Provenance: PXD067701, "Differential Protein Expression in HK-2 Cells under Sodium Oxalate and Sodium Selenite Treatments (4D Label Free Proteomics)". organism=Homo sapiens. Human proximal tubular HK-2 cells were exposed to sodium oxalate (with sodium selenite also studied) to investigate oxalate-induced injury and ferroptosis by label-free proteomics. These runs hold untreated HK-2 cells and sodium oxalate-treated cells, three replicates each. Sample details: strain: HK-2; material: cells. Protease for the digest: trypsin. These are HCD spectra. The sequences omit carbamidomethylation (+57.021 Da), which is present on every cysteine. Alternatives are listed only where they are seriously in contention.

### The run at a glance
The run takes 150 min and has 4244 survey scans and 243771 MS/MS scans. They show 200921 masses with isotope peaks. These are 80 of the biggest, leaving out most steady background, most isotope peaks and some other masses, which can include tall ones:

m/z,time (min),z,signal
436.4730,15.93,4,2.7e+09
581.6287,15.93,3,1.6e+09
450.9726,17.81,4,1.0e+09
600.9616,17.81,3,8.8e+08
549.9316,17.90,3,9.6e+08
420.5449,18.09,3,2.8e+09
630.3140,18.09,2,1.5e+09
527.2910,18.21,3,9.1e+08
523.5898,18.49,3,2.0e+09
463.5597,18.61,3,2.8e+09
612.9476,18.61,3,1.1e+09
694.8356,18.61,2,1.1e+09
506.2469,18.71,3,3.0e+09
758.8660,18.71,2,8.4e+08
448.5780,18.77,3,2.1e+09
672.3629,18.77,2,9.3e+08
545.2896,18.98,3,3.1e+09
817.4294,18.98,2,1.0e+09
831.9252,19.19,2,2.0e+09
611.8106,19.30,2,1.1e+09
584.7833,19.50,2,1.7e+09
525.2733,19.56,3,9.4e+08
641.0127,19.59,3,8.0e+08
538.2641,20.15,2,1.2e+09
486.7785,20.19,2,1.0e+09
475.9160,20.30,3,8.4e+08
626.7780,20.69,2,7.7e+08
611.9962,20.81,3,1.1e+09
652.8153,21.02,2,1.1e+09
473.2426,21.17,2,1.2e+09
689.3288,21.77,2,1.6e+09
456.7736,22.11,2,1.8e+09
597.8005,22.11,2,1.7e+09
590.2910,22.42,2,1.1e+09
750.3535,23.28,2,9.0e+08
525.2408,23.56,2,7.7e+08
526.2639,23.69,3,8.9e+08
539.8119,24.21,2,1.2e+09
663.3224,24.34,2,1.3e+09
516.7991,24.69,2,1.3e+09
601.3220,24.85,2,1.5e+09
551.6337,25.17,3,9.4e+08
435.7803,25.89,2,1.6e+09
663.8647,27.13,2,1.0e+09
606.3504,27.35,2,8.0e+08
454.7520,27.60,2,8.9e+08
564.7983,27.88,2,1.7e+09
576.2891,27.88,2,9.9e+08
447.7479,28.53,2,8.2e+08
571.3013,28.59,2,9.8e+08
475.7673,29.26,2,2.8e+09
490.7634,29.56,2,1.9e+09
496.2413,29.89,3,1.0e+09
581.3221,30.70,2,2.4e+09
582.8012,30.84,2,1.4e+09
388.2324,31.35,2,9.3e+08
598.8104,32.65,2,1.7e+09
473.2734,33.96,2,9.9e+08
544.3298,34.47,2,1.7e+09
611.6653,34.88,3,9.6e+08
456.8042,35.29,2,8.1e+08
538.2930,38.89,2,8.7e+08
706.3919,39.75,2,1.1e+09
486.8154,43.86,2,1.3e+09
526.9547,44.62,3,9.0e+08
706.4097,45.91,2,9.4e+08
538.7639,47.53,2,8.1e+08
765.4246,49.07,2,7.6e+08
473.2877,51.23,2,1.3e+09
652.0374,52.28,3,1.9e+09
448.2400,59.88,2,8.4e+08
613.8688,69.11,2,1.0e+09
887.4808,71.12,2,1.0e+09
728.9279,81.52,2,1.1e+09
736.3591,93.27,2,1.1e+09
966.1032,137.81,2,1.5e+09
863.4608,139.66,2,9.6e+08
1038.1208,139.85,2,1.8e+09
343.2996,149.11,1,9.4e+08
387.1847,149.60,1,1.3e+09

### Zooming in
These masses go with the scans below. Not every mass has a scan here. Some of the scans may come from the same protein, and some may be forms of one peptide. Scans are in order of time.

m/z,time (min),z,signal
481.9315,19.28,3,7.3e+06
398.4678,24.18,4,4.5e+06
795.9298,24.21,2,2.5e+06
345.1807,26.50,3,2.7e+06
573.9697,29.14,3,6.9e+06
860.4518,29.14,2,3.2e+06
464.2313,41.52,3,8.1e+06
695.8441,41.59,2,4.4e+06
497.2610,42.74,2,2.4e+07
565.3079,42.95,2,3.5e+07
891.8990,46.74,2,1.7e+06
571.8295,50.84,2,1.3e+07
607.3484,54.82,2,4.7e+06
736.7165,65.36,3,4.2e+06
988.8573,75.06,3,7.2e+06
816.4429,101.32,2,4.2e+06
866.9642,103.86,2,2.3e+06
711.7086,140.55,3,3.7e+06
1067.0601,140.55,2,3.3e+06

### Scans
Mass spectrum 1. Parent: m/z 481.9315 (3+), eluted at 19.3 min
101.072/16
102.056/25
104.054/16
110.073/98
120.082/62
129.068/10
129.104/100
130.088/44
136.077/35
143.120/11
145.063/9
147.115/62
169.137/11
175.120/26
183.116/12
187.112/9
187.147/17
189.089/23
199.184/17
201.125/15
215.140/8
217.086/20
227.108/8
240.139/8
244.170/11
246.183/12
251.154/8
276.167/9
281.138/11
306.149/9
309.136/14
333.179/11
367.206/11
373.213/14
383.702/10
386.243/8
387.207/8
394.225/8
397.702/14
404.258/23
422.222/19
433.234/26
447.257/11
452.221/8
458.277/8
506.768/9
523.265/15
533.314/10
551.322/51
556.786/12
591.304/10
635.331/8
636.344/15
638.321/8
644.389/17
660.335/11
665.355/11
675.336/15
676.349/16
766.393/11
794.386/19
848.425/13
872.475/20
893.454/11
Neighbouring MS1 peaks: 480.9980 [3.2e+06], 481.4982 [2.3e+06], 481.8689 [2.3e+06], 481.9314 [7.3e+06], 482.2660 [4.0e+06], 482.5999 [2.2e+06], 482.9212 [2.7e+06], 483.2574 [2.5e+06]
Ion assignments: [(147.115, "y(1) +K"), (246.183, "y(2) +V"), (404.258, "y(4) +GT"), (551.322, "y(5) +F"), (276.167, "y(5)++"), (665.355, "y(12)++"), (309.136, "b(4)"), (422.222, "b(5) +I"), (333.179, "b(7)++ +KD"), (794.386, "b(8) +E"), (397.702, "b(8)++"), (893.454, "b(9) +V"), (129.104, "y(1)-H2O"), (130.088, "y(1)-NH3"), (386.243, "y(4)-H2O"), (533.314, "y(5)-H2O"), (281.138, "a(4)"), (394.225, "a(5)"), (766.393, "a(8)"), (306.149, "int FGT"), (102.056, "immonium E"), (110.073, "immonium H"), (120.082, "immonium F")]
Proposed peptides:
1. GGGHIKDEVFGTVK: 0.99

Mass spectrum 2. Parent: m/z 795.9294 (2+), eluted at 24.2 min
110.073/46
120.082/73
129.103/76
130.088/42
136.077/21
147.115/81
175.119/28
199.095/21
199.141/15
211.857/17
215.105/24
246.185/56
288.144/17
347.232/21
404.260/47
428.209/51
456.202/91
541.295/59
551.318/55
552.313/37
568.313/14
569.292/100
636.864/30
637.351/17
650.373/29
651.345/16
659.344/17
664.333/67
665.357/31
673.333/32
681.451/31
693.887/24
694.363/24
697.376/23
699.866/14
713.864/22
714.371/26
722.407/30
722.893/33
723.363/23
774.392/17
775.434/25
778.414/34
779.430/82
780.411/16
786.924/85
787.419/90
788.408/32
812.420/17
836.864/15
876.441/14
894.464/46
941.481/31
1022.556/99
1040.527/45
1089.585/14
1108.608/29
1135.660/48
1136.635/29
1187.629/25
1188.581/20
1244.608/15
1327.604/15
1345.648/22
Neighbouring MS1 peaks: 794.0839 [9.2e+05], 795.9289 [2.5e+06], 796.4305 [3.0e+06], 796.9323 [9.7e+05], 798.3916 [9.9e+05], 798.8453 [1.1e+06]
Relative to scan 1, the neutral mass is about 147.07 Da heavier. Recurring here: scan 1's y(1), y(2), y(5) and y(12)++. Shifted by that mass: scan 1's b(4) to 456.202 (b(5) here), b(5) to 569.292 (b(6) here), b(9) to 1040.527 (b(10) here).
Ion assignments: [(147.115, "y(1) +K"), (246.185, "y(2) +V"), (347.232, "y(3) +T"), (551.318, "y(5) +FG"), (779.430, "y(7) +EV"), (894.464, "y(8) +D"), (1022.556, "y(9) +K"), (568.313, "y(10)++ +I"), (665.357, "y(12)++ +GH"), (456.202, "b(5)"), (569.292, "b(6) +I"), (697.376, "b(7) +K"), (812.420, "b(8) +D"), (1040.527, "b(10) +EV"), (1244.608, "b(12) +FG"), (1345.648, "b(13) +T"), (673.333, "b(13)++"), (129.103, "y(1)-H2O"), (130.088, "y(1)-NH3"), (876.441, "y(8)-H2O"), (664.333, "b(13)-H2O++"), (713.864, "b(14)-H2O++"), (428.209, "a(5)"), (786.924, "prec-H2O++"), (787.419, "prec-NH3++"), (110.073, "immonium H"), (120.082, "immonium F"), (714.371, "b(14)-H2O++ isotope")]
Proposed peptides:
1. FGGGHIKDEVFGTVK: 0.99

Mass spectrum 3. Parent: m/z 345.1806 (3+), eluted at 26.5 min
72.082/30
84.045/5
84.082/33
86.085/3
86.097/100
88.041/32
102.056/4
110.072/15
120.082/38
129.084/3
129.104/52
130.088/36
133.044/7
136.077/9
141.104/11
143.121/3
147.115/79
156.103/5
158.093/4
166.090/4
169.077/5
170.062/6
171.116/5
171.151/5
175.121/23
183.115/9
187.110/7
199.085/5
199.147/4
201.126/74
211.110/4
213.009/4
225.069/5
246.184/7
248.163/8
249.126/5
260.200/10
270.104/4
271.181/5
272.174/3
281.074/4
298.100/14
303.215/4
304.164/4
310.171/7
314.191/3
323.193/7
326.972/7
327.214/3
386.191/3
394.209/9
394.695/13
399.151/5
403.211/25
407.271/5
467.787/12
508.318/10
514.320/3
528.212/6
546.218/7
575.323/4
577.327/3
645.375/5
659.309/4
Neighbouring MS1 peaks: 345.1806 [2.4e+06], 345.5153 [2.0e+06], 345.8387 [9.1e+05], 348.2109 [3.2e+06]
Ion assignments: [(147.115, "y(1) +K"), (260.200, "y(2) +I"), (407.271, "y(3) +F"), (508.318, "y(4) +T"), (645.375, "y(5) +H"), (323.193, "y(5)++"), (403.211, "y(6)++ +C"), (129.104, "y(1)-H2O"), (130.088, "y(1)-NH3"), (314.191, "y(5)-H2O++"), (394.209, "y(6)-H2O++"), (394.695, "y(6)-NH3++"), (211.110, "b(2)-H2O"), (88.041, "a(1)"), (201.126, "a(2)"), (249.126, "int TF"), (270.104, "int CH-CO"), (298.100, "int CH"), (399.151, "int CHT"), (546.218, "int CHTF"), (84.082, "immonium K-NH3"), (86.097, "immonium L/I"), (110.072, "immonium H"), (120.082, "immonium F"), (133.044, "immonium C(cam)")]
Proposed peptides:
1. DLCHTFIK: 0.99

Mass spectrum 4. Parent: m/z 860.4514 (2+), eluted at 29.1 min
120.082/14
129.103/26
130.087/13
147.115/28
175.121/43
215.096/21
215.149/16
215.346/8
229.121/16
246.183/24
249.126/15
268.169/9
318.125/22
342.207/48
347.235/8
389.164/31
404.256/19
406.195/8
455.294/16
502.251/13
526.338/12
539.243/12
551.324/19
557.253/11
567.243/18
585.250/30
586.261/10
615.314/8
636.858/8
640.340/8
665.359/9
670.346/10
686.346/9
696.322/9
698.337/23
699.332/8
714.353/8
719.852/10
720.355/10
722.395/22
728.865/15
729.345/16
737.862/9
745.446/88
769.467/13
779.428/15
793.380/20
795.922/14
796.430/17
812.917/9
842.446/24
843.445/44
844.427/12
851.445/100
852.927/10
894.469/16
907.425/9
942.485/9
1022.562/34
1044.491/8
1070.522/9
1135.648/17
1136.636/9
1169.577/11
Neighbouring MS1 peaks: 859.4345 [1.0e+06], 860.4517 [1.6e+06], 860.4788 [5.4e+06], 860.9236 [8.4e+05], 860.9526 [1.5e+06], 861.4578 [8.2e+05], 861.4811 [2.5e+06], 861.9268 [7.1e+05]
Compared with scan 2, this peptide measures about 129.04 Da heavier. The peaks in common include that scan's y(1), y(2), y(3), y(5), y(7), y(8), y(9) and y(12)++. Moved by the same mass, divided by the ion's charge: scan 2's b(5) to 585.250 (b(6) here), b(6) to 698.337 (b(7) here), b(10) to 1169.577 (b(11) here), b(13)++ to 737.862 (b(14)++ here).
Ion assignments: [(147.115, "y(1) +K"), (246.183, "y(2) +V"), (347.235, "y(3) +T"), (404.256, "y(4) +G"), (551.324, "y(5) +F"), (779.428, "y(7) +EV"), (894.469, "y(8) +D"), (1022.562, "y(9) +K"), (1135.648, "y(10) +I"), (636.858, "y(11)++ +H"), (665.359, "y(12)++ +G"), (722.395, "y(14)++ +GG"), (795.922, "y(15)++ +F"), (585.250, "b(6)"), (698.337, "b(7) +I"), (1169.577, "b(11)"), (737.862, "b(14)++ +FGT"), (129.103, "y(1)-H2O"), (130.087, "y(1)-NH3"), (567.243, "b(6)-H2O"), (728.865, "b(14)-H2O++"), (729.345, "b(14)-NH3++"), (249.126, "a(2)"), (557.253, "a(6)"), (851.445, "prec-H2O++"), (120.082, "immonium F"), (796.430, "y(15)++ isotope")]
Proposed peptides:
1. EFGGGHIKDEVFGTVK: 0.99

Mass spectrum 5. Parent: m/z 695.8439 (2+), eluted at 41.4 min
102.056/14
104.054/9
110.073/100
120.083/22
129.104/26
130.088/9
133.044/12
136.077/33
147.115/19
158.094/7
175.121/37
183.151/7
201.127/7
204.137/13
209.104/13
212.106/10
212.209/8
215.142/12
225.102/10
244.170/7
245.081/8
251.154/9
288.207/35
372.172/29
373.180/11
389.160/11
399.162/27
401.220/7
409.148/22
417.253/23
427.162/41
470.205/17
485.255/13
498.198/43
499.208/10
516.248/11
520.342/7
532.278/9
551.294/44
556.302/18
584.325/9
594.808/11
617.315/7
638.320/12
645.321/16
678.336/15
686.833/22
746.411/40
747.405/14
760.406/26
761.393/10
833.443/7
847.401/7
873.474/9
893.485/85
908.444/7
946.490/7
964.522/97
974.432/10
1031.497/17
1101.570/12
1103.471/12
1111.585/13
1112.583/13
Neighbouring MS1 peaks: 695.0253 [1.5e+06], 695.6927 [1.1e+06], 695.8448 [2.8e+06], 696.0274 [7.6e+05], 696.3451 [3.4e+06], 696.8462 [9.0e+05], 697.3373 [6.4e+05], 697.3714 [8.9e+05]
Ion assignments: [(175.121, "y(1) +R"), (288.207, "y(2) +L"), (417.253, "y(3) +E"), (532.278, "y(4) +D"), (746.411, "y(6) +TL"), (893.485, "y(7) +F"), (964.522, "y(8) +A"), (1101.570, "y(9) +H"), (551.294, "y(9)++"), (594.808, "y(10)++ +S"), (638.320, "y(11)++ +S"), (427.162, "b(4)"), (498.198, "b(5) +A"), (974.432, "b(9)"), (1103.471, "b(10) +E"), (158.094, "y(1)-NH3"), (946.490, "y(8)-H2O"), (409.148, "b(4)-H2O"), (470.205, "a(5)"), (686.833, "prec-H2O++"), (209.104, "int HA"), (215.142, "int TL"), (225.102, "int SH"), (245.081, "int DE"), (102.056, "immonium E"), (110.073, "immonium H"), (120.083, "immonium F")]
Proposed peptides:
1. DSSHAFTLDELR: 0.99

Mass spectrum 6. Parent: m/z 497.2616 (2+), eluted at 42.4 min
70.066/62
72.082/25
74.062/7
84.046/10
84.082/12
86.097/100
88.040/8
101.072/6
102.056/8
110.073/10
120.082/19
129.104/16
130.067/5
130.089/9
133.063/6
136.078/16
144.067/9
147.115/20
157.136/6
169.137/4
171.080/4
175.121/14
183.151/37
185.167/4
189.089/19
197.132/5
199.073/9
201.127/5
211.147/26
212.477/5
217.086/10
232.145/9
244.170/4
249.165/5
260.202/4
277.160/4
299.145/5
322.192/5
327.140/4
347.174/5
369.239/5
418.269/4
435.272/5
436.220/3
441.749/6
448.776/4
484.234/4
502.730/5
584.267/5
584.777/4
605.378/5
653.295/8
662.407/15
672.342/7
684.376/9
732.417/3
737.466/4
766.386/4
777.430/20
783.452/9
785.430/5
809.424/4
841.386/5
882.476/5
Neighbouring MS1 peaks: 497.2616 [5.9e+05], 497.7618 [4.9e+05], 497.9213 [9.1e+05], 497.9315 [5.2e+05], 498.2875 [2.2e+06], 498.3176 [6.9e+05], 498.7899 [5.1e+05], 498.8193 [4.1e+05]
Ion assignments: [(175.121, "y(1) +R"), (322.192, "y(2) +F"), (435.272, "y(3) +I"), (605.378, "y(5) +GL"), (662.407, "y(6) +G"), (777.430, "y(7) +D"), (217.086, "b(2) +DT"), (199.073, "b(2)-H2O"), (88.040, "a(1)"), (189.089, "a(2)"), (74.062, "immonium T"), (86.097, "immonium L/I"), (120.082, "immonium F")]
Proposed peptides:
1. DTDGGLIFR: 0.99

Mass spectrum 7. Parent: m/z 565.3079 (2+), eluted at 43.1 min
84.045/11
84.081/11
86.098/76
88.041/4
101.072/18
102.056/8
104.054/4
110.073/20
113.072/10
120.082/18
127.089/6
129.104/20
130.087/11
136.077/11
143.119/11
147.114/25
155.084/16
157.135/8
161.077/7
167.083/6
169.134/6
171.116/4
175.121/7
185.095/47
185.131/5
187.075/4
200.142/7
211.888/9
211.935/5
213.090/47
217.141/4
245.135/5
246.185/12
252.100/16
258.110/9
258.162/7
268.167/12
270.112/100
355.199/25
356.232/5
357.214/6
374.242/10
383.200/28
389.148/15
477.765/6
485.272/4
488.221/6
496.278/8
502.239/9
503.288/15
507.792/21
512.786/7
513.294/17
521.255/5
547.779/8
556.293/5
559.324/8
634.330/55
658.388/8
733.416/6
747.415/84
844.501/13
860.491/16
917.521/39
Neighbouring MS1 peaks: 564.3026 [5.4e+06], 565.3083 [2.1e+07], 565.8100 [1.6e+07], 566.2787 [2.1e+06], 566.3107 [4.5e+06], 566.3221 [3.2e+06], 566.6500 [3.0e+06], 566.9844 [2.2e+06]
Ion assignments: [(147.114, "y(1) +K"), (246.185, "y(2) +V"), (374.242, "y(3) +Q"), (503.288, "y(4) +E"), (634.330, "y(5) +M"), (747.415, "y(6) +I"), (860.491, "y(7) +L"), (917.521, "y(8) +G"), (507.792, "y(9)++ +P"), (213.090, "b(2) +DP"), (270.112, "b(3) +G"), (383.200, "b(4) +L"), (496.278, "b(5) +I"), (129.104, "y(1)-H2O"), (130.087, "y(1)-NH3"), (356.232, "y(3)-H2O"), (357.214, "y(3)-NH3"), (485.272, "y(4)-H2O"), (252.100, "b(3)-H2O"), (88.041, "a(1)"), (185.095, "a(2)"), (355.199, "a(4)"), (127.089, "int PG-CO"), (143.119, "int GL-CO"), (155.084, "int PG"), (171.116, "int GL"), (217.141, "int IM-CO"), (245.135, "int IM"), (258.110, "int EQ"), (268.167, "int PGL"), (488.221, "int MEQV"), (502.239, "int IMEQ"), (84.045, "immonium E-H2O"), (84.081, "immonium K-NH3"), (86.098, "immonium L/I"), (101.072, "immonium Q"), (102.056, "immonium E"), (104.054, "immonium M")]
Proposed peptides:
1. DPGLIMEQVK: 0.99

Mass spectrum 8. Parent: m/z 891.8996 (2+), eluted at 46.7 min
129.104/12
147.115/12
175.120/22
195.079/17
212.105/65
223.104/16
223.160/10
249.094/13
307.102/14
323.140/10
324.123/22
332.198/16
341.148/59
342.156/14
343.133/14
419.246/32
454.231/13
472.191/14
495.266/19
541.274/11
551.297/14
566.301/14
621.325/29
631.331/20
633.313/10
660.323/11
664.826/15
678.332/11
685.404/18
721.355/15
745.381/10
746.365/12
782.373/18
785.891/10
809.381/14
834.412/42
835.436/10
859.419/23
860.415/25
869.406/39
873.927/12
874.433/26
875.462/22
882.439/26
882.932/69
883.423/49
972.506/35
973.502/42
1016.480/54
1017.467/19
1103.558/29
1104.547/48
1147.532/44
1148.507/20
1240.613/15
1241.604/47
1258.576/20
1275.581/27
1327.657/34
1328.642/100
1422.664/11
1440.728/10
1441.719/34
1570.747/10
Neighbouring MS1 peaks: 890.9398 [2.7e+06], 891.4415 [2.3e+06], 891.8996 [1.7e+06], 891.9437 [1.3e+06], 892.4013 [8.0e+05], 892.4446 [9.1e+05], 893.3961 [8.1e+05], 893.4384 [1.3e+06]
Ion assignments: [(147.115, "y(1) +K"), (332.198, "y(3) +GQ"), (495.266, "y(4) +Y"), (566.301, "y(5) +A"), (782.373, "y(7) +SE"), (869.406, "y(8) +S"), (1016.480, "y(9) +F"), (1147.532, "y(10) +M"), (1275.581, "y(11) +Q"), (1422.664, "y(12) +F"), (129.104, "y(1)-H2O"), (1258.576, "y(11)-NH3"), (343.133, "b(4)-H2O")]
Proposed peptides:
1. EGSSFQMFSSEAYGQK: 0.90

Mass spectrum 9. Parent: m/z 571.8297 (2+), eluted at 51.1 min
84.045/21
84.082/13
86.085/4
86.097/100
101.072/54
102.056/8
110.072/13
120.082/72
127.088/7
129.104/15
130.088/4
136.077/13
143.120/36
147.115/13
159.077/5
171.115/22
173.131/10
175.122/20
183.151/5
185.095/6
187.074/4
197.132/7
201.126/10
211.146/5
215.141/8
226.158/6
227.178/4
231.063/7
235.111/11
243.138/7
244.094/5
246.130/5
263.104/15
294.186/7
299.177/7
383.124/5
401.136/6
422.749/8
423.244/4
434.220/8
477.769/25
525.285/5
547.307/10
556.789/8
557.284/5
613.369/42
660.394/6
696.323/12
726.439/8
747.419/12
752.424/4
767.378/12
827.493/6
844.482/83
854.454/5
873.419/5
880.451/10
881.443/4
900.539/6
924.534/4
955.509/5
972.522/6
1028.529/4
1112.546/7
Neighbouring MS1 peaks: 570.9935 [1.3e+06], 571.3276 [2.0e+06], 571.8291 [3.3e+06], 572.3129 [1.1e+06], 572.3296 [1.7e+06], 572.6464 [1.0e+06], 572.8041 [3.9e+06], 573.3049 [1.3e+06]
Ion assignments: [(175.122, "y(1) +R"), (434.220, "y(3) +CV"), (547.307, "y(4) +L"), (660.394, "y(5) +L"), (747.419, "y(6) +S"), (844.482, "y(7) +P"), (422.749, "y(7)++"), (972.522, "y(8) +Q"), (171.115, "b(2) +GI"), (299.177, "b(3) +Q"), (955.509, "y(8)-NH3"), (477.769, "y(8)-H2O++"), (143.120, "a(2)"), (84.045, "immonium Q-NH3"), (86.097, "immonium L/I"), (101.072, "immonium Q")]
Proposed peptides:
1. GIQPSLLCVR: 0.99

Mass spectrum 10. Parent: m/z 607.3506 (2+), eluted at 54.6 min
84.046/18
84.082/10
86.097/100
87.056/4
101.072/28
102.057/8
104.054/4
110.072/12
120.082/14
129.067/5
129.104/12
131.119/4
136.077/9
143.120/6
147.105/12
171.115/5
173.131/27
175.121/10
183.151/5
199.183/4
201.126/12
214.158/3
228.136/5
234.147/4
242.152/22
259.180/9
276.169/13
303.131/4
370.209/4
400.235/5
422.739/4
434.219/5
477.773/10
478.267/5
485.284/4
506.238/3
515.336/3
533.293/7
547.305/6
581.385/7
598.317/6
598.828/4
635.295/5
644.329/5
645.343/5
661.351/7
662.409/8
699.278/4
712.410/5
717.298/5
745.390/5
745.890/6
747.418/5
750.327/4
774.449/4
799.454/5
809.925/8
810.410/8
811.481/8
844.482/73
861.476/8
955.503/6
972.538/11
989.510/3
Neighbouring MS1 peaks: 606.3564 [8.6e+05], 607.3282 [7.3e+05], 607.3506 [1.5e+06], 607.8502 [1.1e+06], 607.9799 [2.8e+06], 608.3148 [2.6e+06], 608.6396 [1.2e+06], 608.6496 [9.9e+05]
Relative to scan 9, this peptide measures about 71.04 Da heavier. Shared peaks include scan 9's y(1), y(3), y(4), y(6), y(7), y(7)++ and y(8). Moved by the same mass: scan 9's b(2) to 242.152 (b(3) here), b(3) to 370.209 (b(4) here).
Ion assignments: [(175.121, "y(1) +R"), (434.219, "y(3) +CV"), (547.305, "y(4) +L"), (747.418, "y(6) +SL"), (844.482, "y(7) +P"), (422.739, "y(7)++"), (972.538, "y(8) +Q"), (129.067, "b(2) +AG"), (242.152, "b(3) +I"), (370.209, "b(4) +Q"), (955.503, "y(8)-NH3"), (477.773, "y(8)-H2O++"), (478.267, "y(8)-NH3++"), (101.072, "a(2)"), (214.158, "a(3)"), (598.828, "prec-NH3++"), (143.120, "int GI-CO"), (171.115, "int GI"), (173.131, "int SL-CO"), (201.126, "int SL"), (84.046, "immonium Q-NH3"), (86.097, "immonium L/I")]
Proposed peptides:
1. AGIQPSLLCVR: 0.99

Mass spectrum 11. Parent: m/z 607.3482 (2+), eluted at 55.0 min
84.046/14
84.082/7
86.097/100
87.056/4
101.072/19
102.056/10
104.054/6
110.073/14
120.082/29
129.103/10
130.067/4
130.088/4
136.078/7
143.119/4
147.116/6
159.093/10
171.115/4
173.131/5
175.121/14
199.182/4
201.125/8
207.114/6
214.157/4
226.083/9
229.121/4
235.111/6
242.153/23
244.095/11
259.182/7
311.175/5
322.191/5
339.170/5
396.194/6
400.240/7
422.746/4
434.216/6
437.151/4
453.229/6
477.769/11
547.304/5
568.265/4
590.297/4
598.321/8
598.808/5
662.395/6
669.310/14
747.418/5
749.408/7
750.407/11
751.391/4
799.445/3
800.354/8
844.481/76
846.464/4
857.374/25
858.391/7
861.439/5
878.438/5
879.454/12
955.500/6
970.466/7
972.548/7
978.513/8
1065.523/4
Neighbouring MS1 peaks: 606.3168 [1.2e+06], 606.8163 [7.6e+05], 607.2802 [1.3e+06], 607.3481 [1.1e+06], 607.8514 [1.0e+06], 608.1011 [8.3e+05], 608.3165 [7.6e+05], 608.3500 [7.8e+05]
The same precursor as scan 10 and at about the same time. The peaks in common include that scan's b(3), y(1), y(3), y(4), y(6), y(7), y(7)++ and y(8).
Ion assignments: [(175.121, "y(1) +R"), (434.216, "y(3) +CV"), (547.304, "y(4) +L"), (747.418, "y(6) +SL"), (844.481, "y(7) +P"), (422.746, "y(7)++"), (972.548, "y(8) +Q"), (242.153, "b(3) +AGI"), (322.191, "y(5)-NH3++"), (955.500, "y(8)-NH3"), (477.769, "y(8)-H2O++"), (101.072, "a(2)"), (214.157, "a(3)"), (143.119, "int GI-CO"), (171.115, "int GI"), (173.131, "int SL-CO"), (201.125, "int SL"), (84.046, "immonium Q-NH3"), (86.097, "immonium L/I")]
Proposed peptides:
1. AGIQPSLLCVR: 0.99

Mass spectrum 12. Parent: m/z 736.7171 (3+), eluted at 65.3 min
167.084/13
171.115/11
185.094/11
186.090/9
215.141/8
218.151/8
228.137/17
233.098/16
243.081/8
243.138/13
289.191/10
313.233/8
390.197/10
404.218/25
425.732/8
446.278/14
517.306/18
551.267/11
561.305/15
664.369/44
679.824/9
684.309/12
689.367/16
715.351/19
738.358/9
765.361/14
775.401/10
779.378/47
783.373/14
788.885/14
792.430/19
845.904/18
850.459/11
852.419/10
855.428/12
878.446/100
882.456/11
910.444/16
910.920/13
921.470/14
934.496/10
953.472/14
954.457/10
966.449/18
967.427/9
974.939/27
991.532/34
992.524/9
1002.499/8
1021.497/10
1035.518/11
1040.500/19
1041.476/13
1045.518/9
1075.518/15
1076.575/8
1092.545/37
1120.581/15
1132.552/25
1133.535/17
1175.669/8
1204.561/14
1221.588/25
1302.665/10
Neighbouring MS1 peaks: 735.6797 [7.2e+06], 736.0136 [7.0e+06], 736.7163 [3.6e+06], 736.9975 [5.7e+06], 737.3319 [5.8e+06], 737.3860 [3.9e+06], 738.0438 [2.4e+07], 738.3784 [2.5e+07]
Ion assignments: [(953.472, "y(9)"), (1040.500, "y(10) +S"), (855.428, "b(8)")]
Proposed peptides:
1. IQAEQVDAVTLSGEDIYTAGK: 0.60

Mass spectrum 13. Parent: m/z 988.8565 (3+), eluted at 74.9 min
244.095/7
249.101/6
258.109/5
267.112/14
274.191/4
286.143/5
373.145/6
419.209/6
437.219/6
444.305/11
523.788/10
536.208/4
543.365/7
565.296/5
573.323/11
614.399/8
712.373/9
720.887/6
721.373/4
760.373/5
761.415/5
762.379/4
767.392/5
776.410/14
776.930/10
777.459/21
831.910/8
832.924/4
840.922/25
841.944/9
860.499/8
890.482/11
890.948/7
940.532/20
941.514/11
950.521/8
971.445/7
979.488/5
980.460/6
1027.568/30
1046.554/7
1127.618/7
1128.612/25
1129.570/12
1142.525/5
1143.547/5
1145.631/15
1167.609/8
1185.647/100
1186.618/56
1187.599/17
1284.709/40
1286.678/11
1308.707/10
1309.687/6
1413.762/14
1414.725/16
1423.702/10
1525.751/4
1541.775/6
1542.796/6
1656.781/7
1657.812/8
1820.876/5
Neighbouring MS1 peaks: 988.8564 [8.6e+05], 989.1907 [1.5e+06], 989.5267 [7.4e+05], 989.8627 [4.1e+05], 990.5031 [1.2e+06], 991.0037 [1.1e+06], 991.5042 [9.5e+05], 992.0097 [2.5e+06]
Ion assignments: [(274.191, "y(2) +VR"), (543.365, "y(5) +VAV"), (614.399, "y(6) +A"), (777.459, "y(7) +Y"), (940.532, "y(8) +Y"), (1027.568, "y(9) +S"), (1128.612, "y(10) +T"), (1185.647, "y(11) +G"), (1284.709, "y(12) +V"), (1413.762, "y(13) +E"), (1541.775, "y(14) +Q"), (267.112, "b(2) +EH"), (437.219, "b(4) +GL"), (860.499, "b(8)"), (1046.554, "b(10) +GE"), (523.788, "b(10)++"), (1145.631, "b(11) +V"), (573.323, "b(11)++"), (1308.707, "b(12) +Y"), (1423.702, "b(13) +D"), (712.373, "b(13)++"), (776.410, "b(14)++ +Q"), (840.922, "b(15)++ +E"), (1167.609, "y(11)-H2O"), (1143.547, "y(21)-NH3++"), (249.101, "b(2)-H2O"), (419.209, "b(4)-H2O"), (1127.618, "b(11)-H2O"), (767.392, "b(14)-H2O++"), (831.910, "b(15)-H2O++"), (244.095, "int DQ"), (258.109, "int QE"), (286.143, "int VGE")]
Proposed peptides:
1. EHGLKPVVGEVYDQEVGTSYYAVAVVR: 0.99

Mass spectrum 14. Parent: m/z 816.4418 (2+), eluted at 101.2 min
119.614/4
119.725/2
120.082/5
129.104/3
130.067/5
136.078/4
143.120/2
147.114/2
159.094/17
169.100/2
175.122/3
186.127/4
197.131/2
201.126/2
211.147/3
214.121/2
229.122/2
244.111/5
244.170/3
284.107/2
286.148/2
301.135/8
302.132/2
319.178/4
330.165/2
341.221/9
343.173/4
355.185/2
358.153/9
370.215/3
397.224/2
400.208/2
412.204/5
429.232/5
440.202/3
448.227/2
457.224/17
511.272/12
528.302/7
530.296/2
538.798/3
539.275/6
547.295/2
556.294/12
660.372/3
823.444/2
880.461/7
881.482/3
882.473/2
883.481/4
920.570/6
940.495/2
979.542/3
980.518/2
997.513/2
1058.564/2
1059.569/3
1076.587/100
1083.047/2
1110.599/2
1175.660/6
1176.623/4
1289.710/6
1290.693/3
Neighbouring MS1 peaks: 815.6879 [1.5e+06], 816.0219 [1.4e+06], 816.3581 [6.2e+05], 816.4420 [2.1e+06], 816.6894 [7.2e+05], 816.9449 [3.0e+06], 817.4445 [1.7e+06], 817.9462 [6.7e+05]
Ion assignments: [(175.122, "y(1) +R"), (319.178, "y(3) +SG"), (448.227, "y(4) +E"), (547.295, "y(5) +V"), (660.372, "y(6) +L"), (823.444, "y(7) +Y"), (880.461, "y(8) +G"), (979.542, "y(9) +V"), (1076.587, "y(10) +P"), (538.798, "y(10)++"), (1175.660, "y(11) +V"), (1289.710, "y(12) +N"), (457.224, "b(4)"), (556.294, "b(5) +V"), (1058.564, "y(10)-H2O"), (1059.569, "y(10)-NH3"), (440.202, "b(4)-NH3"), (539.275, "b(5)-NH3"), (129.104, "a(2)"), (429.232, "a(4)"), (528.302, "a(5)"), (186.127, "int NV-CO"), (197.131, "int VP"), (201.126, "int VE-CO"), (214.121, "int NV"), (229.122, "int VE"), (244.111, "int GW"), (301.135, "int WN"), (358.153, "int GWN"), (136.078, "immonium Y"), (159.094, "immonium W")]
Proposed peptides:
1. VGWNVPVGYLVESGR: 0.99

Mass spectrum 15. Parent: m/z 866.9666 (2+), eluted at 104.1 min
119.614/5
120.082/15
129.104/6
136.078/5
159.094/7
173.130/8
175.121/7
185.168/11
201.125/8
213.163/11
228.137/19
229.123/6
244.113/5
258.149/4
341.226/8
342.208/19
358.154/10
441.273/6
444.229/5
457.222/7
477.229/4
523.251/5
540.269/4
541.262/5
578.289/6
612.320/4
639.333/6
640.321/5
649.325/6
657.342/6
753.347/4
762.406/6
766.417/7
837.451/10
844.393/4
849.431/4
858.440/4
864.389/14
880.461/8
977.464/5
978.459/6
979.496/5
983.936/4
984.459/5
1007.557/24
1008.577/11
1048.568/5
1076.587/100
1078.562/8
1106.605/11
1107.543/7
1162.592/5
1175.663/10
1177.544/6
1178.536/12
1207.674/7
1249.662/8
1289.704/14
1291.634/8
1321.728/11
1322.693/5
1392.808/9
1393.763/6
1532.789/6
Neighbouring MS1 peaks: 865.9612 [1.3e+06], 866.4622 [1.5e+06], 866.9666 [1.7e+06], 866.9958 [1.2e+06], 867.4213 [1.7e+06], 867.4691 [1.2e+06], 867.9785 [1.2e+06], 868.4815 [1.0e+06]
Relative to scan 14, this peptide measures about 101.05 Da heavier. Recurring here: that scan's y(1), y(8), y(10), y(11) and y(12). Shifted by that mass: scan 14's b(5) to 657.342 (b(6) here).
Ion assignments: [(175.121, "y(1) +R"), (880.461, "y(8)"), (1076.587, "y(10) +PV"), (1175.663, "y(11) +V"), (1289.704, "y(12) +N"), (1532.789, "y(14) +GW"), (201.125, "b(2) +TV"), (258.149, "b(3) +G"), (444.229, "b(4) +W"), (657.342, "b(6) +NV"), (540.269, "b(5)-H2O"), (639.333, "b(6)-H2O"), (640.321, "b(6)-NH3"), (173.130, "a(2)"), (858.440, "prec-NH3++"), (342.208, "int LVE"), (358.154, "int GWN"), (457.222, "int VGWN"), (136.078, "immonium Y"), (159.094, "immonium W")]
Proposed peptides:
1. TVGWNVPVGYLVESGR: 0.90

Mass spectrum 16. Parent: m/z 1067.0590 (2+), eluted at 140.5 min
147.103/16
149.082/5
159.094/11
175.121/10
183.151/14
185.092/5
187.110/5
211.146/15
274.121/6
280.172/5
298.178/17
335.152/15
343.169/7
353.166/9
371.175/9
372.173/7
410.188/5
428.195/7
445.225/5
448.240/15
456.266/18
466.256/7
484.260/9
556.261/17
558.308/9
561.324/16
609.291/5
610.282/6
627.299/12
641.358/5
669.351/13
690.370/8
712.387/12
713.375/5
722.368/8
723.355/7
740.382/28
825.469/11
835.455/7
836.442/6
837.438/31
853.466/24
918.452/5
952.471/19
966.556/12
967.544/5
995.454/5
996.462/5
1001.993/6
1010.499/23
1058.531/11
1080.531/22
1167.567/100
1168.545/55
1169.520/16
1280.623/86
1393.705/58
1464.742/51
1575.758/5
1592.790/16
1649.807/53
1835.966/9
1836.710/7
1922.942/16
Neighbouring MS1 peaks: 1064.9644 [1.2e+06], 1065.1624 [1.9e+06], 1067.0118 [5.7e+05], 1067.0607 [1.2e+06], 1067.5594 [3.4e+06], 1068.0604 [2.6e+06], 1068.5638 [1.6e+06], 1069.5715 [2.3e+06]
Ion assignments: [(175.121, "y(1) +R"), (335.152, "y(2) +C"), (448.240, "y(3) +L"), (561.324, "y(4) +L"), (690.370, "y(5) +E"), (837.438, "y(6) +F"), (952.471, "y(7) +D"), (1080.531, "y(8) +Q"), (1167.567, "y(9) +S"), (1280.623, "y(10) +L"), (1393.705, "y(11) +L"), (1464.742, "y(12) +A"), (1592.790, "y(13) +Q"), (1649.807, "y(14) +G"), (1835.966, "y(15) +W"), (918.452, "y(15)++"), (1922.942, "y(16) +S"), (1010.499, "y(17)++ +P"), (211.146, "b(2) +LP"), (298.178, "b(3) +S"), (484.260, "b(4) +W"), (669.351, "b(6) +GQ"), (740.382, "b(7) +A"), (853.466, "b(8) +L"), (966.556, "b(9) +L"), (1575.758, "y(13)-NH3"), (1001.993, "y(17)-NH3++"), (280.172, "b(3)-H2O"), (466.256, "b(4)-H2O"), (722.368, "b(7)-H2O"), (723.355, "b(7)-NH3"), (835.455, "b(8)-H2O"), (836.442, "b(8)-NH3"), (183.151, "a(2)"), (456.266, "a(4)"), (712.387, "a(7)"), (825.469, "a(8)"), (1058.531, "prec-NH3++"), (185.092, "int PS"), (274.121, "int SW"), (353.166, "int PSW-H2O"), (371.175, "int PSW"), (372.173, "int WGQ"), (428.195, "int PSWG"), (556.261, "int PSWGQ"), (627.299, "int PSWGQA"), (159.094, "immonium W")]
Proposed peptides:
1. LPSWGQALLSQDFELLCR: 0.99

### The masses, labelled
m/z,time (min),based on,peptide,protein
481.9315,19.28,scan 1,GGGHIKDEVFGTVK,TWF1
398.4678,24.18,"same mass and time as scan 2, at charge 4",FGGGHIKDEVFGTVK,TWF1
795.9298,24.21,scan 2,FGGGHIKDEVFGTVK,TWF1
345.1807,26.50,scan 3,DLCHTFIK,EIF2B1
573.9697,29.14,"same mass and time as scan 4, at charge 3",EFGGGHIKDEVFGTVK,TWF1
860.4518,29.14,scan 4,EFGGGHIKDEVFGTVK,TWF1
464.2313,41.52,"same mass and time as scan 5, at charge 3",DSSHAFTLDELR,MELTF
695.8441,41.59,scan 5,DSSHAFTLDELR,MELTF
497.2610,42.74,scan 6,DTDGGLIFR,MELTF
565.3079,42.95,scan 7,DPGLIMEQVK,TIMM13
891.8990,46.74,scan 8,EGSSFQMFSSEAYGQK,MELTF
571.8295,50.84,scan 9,GIQPSLLCVR,MELTF
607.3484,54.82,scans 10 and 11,AGIQPSLLCVR,MELTF
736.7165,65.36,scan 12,IQAEQVDAVTLSGEDIYTAGK (uncertain),"MELTF, if the peptide is right"
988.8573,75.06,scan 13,EHGLKPVVGEVYDQEVGTSYYAVAVVR,MELTF
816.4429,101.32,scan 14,VGWNVPVGYLVESGR,MELTF
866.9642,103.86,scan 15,TVGWNVPVGYLVESGR,MELTF
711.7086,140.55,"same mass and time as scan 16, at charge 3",LPSWGQALLSQDFELLCR,MELTF
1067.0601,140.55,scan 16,LPSWGQALLSQDFELLCR,MELTF

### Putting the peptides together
- Scans 1, 2 and 4: 3 peptides of Twinfilin-1 (TWF1, Q12792). These scans cover residues 111-126 of its 350 residues.
- Scans 5, 6, 8, 9, 10, 11, 13, 14, 15 and 16: 9 peptides of Melanotransferrin (MELTF, P08582). These scans cover residues 46-56, 88-114, 137-152, 241-258, 286-294, 306-321 and 460-471 of its 738 residues. Scan 12 may belong here too.